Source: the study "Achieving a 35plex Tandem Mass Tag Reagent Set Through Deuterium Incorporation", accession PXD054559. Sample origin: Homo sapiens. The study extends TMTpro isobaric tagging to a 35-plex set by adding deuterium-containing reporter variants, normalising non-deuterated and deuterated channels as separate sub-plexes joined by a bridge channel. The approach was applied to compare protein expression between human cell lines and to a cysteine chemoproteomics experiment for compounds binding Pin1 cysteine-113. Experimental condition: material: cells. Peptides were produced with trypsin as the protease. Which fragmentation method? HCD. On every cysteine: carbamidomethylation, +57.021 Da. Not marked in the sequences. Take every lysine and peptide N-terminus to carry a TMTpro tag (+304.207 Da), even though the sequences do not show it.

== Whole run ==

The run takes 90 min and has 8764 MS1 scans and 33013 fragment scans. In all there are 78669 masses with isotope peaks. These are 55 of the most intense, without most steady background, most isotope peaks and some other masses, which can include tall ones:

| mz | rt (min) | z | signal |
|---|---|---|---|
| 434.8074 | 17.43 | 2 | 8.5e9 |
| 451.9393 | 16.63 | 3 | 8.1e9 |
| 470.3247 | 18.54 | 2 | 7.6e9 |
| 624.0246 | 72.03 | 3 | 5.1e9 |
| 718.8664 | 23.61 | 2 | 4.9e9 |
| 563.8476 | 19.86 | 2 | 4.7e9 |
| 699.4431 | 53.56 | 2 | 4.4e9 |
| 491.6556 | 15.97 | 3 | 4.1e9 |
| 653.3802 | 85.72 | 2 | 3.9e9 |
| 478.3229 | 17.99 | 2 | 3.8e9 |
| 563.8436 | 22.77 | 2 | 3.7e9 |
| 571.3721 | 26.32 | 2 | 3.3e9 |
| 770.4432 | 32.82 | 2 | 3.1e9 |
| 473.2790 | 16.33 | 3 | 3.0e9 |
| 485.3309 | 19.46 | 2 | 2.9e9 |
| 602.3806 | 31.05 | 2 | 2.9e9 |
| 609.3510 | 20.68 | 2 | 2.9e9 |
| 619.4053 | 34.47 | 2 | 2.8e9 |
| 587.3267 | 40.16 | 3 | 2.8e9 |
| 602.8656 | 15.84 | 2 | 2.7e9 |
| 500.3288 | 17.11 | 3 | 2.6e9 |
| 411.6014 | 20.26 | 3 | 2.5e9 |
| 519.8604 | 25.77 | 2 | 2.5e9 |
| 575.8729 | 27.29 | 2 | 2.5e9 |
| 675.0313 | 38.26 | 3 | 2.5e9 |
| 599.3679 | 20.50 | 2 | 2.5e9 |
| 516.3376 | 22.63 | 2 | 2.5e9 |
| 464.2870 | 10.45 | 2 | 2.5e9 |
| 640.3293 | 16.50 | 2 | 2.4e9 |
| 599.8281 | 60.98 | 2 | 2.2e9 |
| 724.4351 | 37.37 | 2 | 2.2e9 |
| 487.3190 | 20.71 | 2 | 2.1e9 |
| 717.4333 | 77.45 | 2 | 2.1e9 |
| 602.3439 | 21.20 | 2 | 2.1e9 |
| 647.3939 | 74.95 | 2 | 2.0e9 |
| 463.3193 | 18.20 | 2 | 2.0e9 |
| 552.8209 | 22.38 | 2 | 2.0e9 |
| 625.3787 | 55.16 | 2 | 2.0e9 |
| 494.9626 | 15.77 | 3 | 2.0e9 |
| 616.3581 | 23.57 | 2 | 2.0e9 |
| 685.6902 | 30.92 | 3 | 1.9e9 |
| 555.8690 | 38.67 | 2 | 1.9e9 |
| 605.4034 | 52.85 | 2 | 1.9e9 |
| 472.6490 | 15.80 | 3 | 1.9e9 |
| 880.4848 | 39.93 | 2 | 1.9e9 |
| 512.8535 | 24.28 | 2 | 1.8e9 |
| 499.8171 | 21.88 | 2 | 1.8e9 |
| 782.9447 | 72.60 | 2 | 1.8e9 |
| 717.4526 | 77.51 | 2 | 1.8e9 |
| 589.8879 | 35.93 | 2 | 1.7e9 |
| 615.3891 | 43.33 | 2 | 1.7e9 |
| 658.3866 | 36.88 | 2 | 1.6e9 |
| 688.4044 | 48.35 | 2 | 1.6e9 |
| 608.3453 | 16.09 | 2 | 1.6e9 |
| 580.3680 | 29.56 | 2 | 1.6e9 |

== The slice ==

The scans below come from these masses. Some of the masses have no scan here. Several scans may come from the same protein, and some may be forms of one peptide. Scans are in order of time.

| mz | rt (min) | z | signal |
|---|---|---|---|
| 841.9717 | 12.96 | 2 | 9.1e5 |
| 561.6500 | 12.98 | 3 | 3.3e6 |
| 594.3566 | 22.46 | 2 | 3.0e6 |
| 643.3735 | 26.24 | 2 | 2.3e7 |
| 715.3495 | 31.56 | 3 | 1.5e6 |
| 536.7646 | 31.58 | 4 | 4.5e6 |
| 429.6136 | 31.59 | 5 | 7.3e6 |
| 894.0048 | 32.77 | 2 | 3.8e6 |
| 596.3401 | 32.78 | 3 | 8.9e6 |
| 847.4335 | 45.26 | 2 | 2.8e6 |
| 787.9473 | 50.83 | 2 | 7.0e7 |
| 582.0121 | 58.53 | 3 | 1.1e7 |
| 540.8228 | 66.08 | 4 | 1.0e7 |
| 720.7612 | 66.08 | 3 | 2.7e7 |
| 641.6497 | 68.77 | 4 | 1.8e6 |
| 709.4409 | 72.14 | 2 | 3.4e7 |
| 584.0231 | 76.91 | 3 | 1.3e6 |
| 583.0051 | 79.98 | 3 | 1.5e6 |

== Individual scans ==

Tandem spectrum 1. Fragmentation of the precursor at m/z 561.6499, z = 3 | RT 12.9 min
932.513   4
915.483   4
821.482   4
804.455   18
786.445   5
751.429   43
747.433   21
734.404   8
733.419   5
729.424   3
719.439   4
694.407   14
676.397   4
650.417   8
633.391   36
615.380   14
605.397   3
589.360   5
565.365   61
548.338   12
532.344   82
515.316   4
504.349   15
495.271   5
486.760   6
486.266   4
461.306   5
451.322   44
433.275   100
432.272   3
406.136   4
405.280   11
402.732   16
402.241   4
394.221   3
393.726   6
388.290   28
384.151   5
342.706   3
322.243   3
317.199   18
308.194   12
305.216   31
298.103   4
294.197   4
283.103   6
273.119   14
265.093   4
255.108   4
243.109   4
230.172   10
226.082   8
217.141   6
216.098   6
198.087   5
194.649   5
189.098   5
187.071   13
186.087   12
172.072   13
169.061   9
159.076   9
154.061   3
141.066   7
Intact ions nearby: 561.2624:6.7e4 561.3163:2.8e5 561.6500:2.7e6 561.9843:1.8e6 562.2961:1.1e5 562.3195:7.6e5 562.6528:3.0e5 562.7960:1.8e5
Matches: {"QVTNGQGENK": 0.99}
Peak identities: 451.322 y1, 565.365 y2, 694.407 y3, 751.429 y4, 433.275 b1, 532.344 b2, 633.391 b3, 747.433 b4, 804.455 b5, 932.513 b6, 548.338 y2-NH3, 676.397 y3-H2O, 733.419 y4-H2O, 734.404 y4-NH3, 515.316 b2-NH3, 615.380 b3-H2O, 729.424 b4-H2O, 786.445 b5-H2O, 915.483 b6-NH3, 405.280 a1, 504.349 a2, 605.397 a3, 719.439 a4, 159.076 int(GE-CO), 169.061 int(GE-H2O), 172.072 int(NG), 186.087 int(GQ), 187.071 int(GE), 198.087 int(TN-H2O), 216.098 int(TN), 243.109 int(GQG), 255.108 int(TNG-H2O), 273.119 int(TNG), 305.216 cleaved tag

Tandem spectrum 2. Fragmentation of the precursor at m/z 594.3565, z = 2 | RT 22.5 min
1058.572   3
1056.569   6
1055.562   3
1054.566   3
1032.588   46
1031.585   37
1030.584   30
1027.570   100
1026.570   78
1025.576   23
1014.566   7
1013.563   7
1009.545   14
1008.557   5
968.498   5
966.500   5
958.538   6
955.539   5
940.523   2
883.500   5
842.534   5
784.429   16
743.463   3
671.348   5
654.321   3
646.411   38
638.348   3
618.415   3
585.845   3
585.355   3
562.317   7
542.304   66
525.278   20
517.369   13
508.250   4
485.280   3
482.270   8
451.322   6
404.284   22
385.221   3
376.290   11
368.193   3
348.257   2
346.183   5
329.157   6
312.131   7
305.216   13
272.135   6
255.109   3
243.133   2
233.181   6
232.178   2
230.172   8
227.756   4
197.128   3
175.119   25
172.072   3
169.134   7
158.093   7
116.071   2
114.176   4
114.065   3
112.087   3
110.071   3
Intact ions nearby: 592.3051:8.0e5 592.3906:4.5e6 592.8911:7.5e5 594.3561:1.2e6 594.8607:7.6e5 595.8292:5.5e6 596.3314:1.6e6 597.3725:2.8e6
Matches: {"VIEPVGNR": 0.99}
Peak identities: 175.119 y1, 346.183 y3, 542.304 y5, 671.348 y6, 784.429 y7, 404.284 b1, 517.369 b2, 646.411 b3, 743.463 b4, 842.534 b5, 158.093 y1-NH3, 272.135 y2-NH3, 329.157 y3-NH3, 525.278 y5-NH3, 654.321 y6-NH3, 376.290 a1, 618.415 a3, 585.355 prec-H2O^2+, 585.845 prec-NH3^2+, 368.193 int(PVGN), 112.087 imm. R-NH3, 305.216 cleaved tag

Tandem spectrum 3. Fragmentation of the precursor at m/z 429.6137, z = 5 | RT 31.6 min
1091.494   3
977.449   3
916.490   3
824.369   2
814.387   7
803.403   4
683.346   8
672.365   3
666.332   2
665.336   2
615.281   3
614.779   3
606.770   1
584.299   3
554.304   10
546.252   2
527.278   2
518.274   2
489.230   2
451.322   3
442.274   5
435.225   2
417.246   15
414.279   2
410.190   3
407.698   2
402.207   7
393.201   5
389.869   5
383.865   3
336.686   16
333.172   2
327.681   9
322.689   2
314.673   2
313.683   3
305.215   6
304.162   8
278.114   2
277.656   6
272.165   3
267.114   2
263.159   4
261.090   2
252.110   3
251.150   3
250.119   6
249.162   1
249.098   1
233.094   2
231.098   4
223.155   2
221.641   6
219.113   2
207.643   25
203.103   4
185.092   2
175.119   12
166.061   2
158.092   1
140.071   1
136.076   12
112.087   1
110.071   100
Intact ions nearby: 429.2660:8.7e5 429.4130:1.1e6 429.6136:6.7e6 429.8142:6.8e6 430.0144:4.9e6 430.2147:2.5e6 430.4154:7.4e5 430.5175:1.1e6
Matches: {"HTEMIHNYMEHLER": 0.99}
Peak identities: 175.119 y1, 304.162 y2, 417.246 y3, 554.304 y4, 277.656 y4^2+, 683.346 y5, 814.387 y6, 407.698 y6^2+, 977.449 y7, 489.230 y7^2+, 1091.494 y8, 546.252 y8^2+, 614.779 y9^2+, 410.190 y9^3+, 442.274 b1, 221.641 b1^2+, 272.165 b2^2+, 672.365 b3, 336.686 b3^2+, 803.403 b4, 402.207 b4^2+, 916.490 b5, 527.278 b6^2+, 584.299 b7^2+, 389.869 b7^3+, 158.092 y1-NH3, 665.336 y5-H2O, 333.172 y5-H2O^2+, 263.159 b2-H2O^2+, 327.681 b3-H2O^2+, 393.201 b4-H2O^2+, 518.274 b6-H2O^2+, 414.279 a1, 203.103 int(TE-CO), 223.155 int(IH-CO), 231.098 int(TE), 233.094 int(EM-CO), 250.119 int(NY-CO), 251.150 int(IH), 252.110 int(HN), 261.090 int(EM), 278.114 int(NY), 110.071 imm. H, 112.087 imm. R-NH3, 136.076 imm. Y, 305.215 cleaved tag, 615.281 y9^2+ 13C

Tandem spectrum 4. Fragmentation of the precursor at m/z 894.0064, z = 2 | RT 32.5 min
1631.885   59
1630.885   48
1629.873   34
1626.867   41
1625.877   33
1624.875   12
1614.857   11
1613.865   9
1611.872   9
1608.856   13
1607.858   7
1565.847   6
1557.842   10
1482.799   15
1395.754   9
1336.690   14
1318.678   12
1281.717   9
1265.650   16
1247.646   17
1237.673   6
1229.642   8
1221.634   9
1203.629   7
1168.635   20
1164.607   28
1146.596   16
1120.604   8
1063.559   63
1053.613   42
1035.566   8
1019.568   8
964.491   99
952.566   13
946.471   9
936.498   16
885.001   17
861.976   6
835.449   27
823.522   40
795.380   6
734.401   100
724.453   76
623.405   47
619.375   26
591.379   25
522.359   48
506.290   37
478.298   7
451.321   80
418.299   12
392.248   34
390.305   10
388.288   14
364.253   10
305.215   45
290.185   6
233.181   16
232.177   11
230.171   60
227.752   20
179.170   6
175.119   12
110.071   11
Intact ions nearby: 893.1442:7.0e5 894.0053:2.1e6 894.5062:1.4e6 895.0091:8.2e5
Matches: {"SNLDTEVTTAK": 0.99}
Peak identities: 451.321 y1, 522.359 y2, 623.405 y3, 724.453 y4, 823.522 y5, 952.566 y6, 1053.613 y7, 1168.635 y8, 1281.717 y9, 1395.754 y10, 392.248 b1, 506.290 b2, 619.375 b3, 734.401 b4, 835.449 b5, 964.491 b6, 1063.559 b7, 1164.607 b8, 1265.650 b9, 1336.690 b10, 1146.596 b8-H2O, 1247.646 b9-H2O, 1318.678 b10-H2O, 364.253 a1, 478.298 a2, 591.379 a3, 936.498 a6, 1035.566 a7, 885.001 prec-H2O^2+, 305.215 cleaved tag

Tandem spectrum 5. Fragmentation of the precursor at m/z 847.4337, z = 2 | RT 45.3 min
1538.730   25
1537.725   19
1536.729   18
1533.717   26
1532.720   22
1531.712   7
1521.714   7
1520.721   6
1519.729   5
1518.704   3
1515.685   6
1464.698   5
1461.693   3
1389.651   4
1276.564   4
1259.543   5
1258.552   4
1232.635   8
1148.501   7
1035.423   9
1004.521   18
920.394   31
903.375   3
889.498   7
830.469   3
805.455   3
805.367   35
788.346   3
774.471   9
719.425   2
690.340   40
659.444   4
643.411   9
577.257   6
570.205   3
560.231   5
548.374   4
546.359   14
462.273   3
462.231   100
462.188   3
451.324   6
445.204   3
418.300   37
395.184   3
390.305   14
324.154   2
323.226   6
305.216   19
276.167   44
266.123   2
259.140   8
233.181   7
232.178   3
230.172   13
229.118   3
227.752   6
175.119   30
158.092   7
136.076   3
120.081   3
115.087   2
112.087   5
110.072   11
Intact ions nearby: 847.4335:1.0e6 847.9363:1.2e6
Matches: {"LQLDDDIDGETR": 0.99}
Peak identities: 175.119 y1, 276.167 y2, 462.231 y4, 577.257 y5, 690.340 y6, 805.367 y7, 920.394 y8, 1035.423 y9, 1148.501 y10, 1276.564 y11, 418.300 b1, 546.359 b2, 659.444 b3, 774.471 b4, 889.498 b5, 1004.521 b6, 1232.635 b8, 1519.729 b11, 158.092 y1-NH3, 259.140 y2-NH3, 445.204 y4-NH3, 560.231 y5-NH3, 788.346 y7-NH3, 903.375 y8-NH3, 1258.552 y11-H2O, 1259.543 y11-NH3, 390.305 a1, 229.118 int(LD), 112.087 imm. R-NH3, 305.216 cleaved tag, 1520.721 b11 13C, 1521.714 b11 13C2

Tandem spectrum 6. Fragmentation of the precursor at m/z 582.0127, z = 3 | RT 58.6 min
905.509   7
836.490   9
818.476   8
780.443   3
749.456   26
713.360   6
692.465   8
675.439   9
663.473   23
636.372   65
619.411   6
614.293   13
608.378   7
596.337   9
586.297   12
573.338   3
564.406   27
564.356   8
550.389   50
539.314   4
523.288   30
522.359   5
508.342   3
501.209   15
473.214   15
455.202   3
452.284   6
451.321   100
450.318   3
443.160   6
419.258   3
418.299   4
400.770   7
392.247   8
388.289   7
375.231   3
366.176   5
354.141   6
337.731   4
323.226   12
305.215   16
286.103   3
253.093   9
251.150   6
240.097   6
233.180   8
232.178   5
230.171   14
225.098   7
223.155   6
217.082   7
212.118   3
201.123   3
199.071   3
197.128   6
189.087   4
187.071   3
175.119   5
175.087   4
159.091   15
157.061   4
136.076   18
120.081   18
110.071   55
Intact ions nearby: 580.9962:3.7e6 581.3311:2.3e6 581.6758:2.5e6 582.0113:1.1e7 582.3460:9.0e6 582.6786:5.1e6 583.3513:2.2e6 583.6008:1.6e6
Matches: {"SMLLSSEQLK": 0.99}
Peak identities: 451.321 y1, 564.406 y2, 692.465 y3, 392.247 b1, 523.288 b2, 636.372 b3, 749.456 b4, 836.490 b5, 675.439 y3-NH3, 818.476 b5-H2O, 905.509 b6-H2O, 608.378 a3, 305.215 cleaved tag

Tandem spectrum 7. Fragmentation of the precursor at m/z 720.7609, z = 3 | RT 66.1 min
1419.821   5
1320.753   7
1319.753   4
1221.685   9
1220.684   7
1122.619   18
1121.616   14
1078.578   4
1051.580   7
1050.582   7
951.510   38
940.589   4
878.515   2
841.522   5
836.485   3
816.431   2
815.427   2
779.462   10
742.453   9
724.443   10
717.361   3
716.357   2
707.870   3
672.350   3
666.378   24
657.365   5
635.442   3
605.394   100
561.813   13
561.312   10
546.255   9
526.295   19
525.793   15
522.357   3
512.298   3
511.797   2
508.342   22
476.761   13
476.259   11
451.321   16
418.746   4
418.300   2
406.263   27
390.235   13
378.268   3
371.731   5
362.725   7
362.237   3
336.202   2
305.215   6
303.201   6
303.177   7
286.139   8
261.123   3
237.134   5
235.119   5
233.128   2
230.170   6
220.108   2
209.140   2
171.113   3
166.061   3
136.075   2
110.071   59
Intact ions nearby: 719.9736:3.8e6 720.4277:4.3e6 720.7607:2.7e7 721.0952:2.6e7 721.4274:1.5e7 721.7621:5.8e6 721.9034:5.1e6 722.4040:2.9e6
Matches: {"TPYLGDVAVVVHPGK": 0.99}
Peak identities: 451.321 y1, 508.342 y2, 605.394 y3, 303.201 y3^2+, 742.453 y4, 371.731 y4^2+, 841.522 y5, 940.589 y6, 406.263 b1, 666.378 b3, 779.462 b4, 836.485 b5, 951.510 b6, 1050.582 b7, 1121.616 b8, 1220.684 b9, 1319.753 b10, 724.443 y4-H2O, 378.268 a1, 171.113 int(LG), 209.140 int(VH-CO), 233.128 int(PY-CO), 235.119 int(HP), 237.134 int(VH), 261.123 int(PY), 286.139 int(LGD), 336.202 int(VVH), 546.255 int(PYLGD), 110.071 imm. H, 136.075 imm. Y, 305.215 cleaved tag, 1051.580 b7 13C, 1122.619 b8 13C, 1221.685 b9 13C

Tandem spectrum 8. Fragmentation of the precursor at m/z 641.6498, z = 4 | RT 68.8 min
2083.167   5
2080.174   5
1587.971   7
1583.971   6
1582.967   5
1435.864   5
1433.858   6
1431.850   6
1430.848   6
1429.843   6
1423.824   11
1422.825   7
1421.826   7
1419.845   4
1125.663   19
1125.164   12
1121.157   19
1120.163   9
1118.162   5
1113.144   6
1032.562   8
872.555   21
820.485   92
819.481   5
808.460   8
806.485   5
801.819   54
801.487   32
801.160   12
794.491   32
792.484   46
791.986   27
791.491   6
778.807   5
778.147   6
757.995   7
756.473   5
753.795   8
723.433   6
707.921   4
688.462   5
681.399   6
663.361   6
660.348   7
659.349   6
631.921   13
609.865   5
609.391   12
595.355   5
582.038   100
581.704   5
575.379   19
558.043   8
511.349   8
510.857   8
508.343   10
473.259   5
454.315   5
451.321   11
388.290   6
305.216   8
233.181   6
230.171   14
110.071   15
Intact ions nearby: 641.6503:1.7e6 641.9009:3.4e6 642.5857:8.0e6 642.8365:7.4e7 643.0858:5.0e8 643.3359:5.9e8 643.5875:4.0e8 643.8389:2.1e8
Matches: {"GKILELLRPDPNTGK": 0.99}
Peak identities: 451.321 y1, 508.343 y2, 609.391 y3, 723.433 y4, 820.485 y5, 1032.562 y7, 707.921 y10^2+, 454.315 b3^2+, 510.857 b4^2+, 575.379 b5^2+, 631.921 b6^2+, 688.462 b7^2+, 511.349 b8^3+, 872.555 b10^2+, 582.038 b10^3+, 757.995 b8-NH3^2+, 305.216 cleaved tag

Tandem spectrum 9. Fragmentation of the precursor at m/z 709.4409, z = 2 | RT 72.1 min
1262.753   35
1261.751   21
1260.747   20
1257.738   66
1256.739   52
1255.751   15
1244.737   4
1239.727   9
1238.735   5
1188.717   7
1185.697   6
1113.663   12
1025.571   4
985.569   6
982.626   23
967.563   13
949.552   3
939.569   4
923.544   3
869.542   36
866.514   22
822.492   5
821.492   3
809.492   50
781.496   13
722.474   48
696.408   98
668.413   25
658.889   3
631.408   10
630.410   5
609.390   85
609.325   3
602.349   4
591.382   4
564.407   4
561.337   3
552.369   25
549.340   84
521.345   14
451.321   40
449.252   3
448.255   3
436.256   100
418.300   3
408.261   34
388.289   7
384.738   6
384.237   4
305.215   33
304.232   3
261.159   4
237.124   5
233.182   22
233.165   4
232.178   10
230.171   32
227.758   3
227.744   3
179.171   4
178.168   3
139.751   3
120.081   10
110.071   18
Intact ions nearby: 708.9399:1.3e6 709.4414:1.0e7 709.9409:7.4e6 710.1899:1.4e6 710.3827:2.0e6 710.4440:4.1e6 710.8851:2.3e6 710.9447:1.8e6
Matches: {"MLFLGTK": 0.99}
Peak identities: 451.321 y1, 552.369 y2, 609.390 y3, 722.474 y4, 869.542 y5, 982.626 y6, 436.256 b1, 549.340 b2, 696.408 b3, 809.492 b4, 866.514 b5, 967.563 b6, 591.382 y3-H2O, 949.552 b6-H2O, 408.261 a1, 521.345 a2, 668.413 a3, 781.496 a4, 939.569 a6, 233.165 int(LF-CO), 261.159 int(LF), 120.081 imm. F, 305.215 cleaved tag

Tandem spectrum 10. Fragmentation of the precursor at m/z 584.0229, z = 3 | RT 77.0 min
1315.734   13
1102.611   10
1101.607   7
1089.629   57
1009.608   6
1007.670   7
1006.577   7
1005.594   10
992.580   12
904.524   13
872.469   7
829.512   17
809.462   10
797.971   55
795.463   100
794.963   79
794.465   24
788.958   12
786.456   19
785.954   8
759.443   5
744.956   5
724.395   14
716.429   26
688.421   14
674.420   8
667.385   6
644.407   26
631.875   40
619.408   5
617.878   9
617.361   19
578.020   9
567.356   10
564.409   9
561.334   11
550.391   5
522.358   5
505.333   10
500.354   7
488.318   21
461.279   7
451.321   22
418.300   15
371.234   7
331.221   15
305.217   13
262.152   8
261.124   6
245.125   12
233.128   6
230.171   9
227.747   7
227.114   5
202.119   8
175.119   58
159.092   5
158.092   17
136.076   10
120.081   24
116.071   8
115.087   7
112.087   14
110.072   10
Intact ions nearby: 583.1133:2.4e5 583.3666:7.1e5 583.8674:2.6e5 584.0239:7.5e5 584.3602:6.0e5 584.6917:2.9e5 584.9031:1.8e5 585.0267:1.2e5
Matches: {"LSRPYLVELLSR": 0.99}
Peak identities: 175.119 y1, 262.152 y2, 488.318 y4, 617.361 y5, 716.429 y6, 829.512 y7, 992.580 y8, 1089.629 y9, 418.300 b1, 505.333 b2, 331.221 b3^2+, 461.279 b5^2+, 567.356 b7^2+, 631.875 b8^2+, 688.421 b9^2+, 744.956 b10^2+, 158.092 y1-NH3, 245.125 y2-NH3, 1315.734 y11-NH3, 644.407 b3-NH3, 371.234 b4-NH3^2+, 904.524 b5-NH3, 578.020 prec-H2O^3+, 233.128 int(PY-CO), 261.124 int(PY), 112.087 imm. R-NH3, 136.076 imm. Y, 305.217 cleaved tag

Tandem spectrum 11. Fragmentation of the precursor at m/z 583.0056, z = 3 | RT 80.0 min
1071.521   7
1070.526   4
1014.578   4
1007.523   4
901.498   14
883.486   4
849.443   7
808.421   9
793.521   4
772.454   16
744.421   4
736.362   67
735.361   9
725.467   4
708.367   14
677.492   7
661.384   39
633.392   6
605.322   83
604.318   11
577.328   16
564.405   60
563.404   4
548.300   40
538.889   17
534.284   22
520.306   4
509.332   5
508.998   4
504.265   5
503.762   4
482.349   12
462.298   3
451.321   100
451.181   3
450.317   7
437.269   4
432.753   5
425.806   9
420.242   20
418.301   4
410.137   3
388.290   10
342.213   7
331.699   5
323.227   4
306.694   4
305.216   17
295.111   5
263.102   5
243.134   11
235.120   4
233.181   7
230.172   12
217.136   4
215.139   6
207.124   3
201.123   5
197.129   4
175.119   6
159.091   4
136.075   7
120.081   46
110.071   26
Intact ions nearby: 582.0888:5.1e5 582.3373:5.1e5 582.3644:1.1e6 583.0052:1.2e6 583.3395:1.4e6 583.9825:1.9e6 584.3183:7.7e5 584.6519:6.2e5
Matches: {"DQLM(+15.99)FDLLK": 0.99}
Peak identities: 451.321 y1, 564.405 y2, 677.492 y3, 420.242 b1, 548.300 b2, 661.384 b3, 808.421 b4, 1070.526 b6, 744.421 b4-CH4SO, 520.306 a2, 633.392 a3, 577.328 prec-NH3^3+, 263.102 int(FD), 295.111 int(M(+15.99)F), 410.137 int(M(+15.99)FD), 120.081 imm. F, 305.216 cleaved tag

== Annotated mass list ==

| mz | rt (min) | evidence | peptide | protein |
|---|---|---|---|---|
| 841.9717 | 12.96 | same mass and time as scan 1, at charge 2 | QVTNGQGENK | SPAG9 |
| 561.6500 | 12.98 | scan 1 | QVTNGQGENK | SPAG9 |
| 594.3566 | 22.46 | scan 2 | VIEPVGNR | PIK3CA |
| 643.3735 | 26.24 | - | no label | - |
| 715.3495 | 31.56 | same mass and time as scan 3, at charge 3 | HTEMIHNYMEHLER | SPAG9 |
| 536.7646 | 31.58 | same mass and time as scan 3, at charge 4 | HTEMIHNYMEHLER | SPAG9 |
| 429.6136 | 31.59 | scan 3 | HTEMIHNYMEHLER | SPAG9 |
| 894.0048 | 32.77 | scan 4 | SNLDTEVTTAK | BIRC6 |
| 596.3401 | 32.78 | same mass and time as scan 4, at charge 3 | SNLDTEVTTAK | BIRC6 |
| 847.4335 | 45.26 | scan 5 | LQLDDDIDGETR | SNX30 |
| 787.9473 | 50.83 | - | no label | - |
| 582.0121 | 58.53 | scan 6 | SMLLSSEQLK | PIK3CA |
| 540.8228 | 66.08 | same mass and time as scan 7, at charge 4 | TPYLGDVAVVVHPGK | DPYSL5 |
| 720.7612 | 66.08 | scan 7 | TPYLGDVAVVVHPGK | DPYSL5 |
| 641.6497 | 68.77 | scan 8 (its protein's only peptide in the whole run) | GKILELLRPDPNTGK | SF3B3 (rests on one peptide) |
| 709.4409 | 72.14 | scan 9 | MLFLGTK | IDE |
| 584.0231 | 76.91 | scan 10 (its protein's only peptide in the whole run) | LSRPYLVELLSR | CRACD (rests on one peptide) |
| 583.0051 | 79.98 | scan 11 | DQLM(+15.99)FDLLK | BIRC6 |

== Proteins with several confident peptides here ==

- Scans 1 and 3: 2 peptides of C-Jun-amino-terminal kinase-interacting protein 4 (SPAG9, O60271). These scans cover residues 163-176 and 656-665 of its 1321 residues.
- Scans 2 and 6: 2 peptides of Phosphatidylinositol 4,5-bisphosphate 3-kinase catalytic subunit alpha isoform (PIK3CA, P42336). These scans cover residues 101-108 and 231-240 of its 1068 residues.
- Scans 4 and 11: 2 peptides of Dual E2 ubiquitin-conjugating enzyme/E3 ubiquitin-protein ligase BIRC6 (BIRC6, Q9NR09). These scans cover residues 2301-2311 and 2916-2924 of its 4857 residues.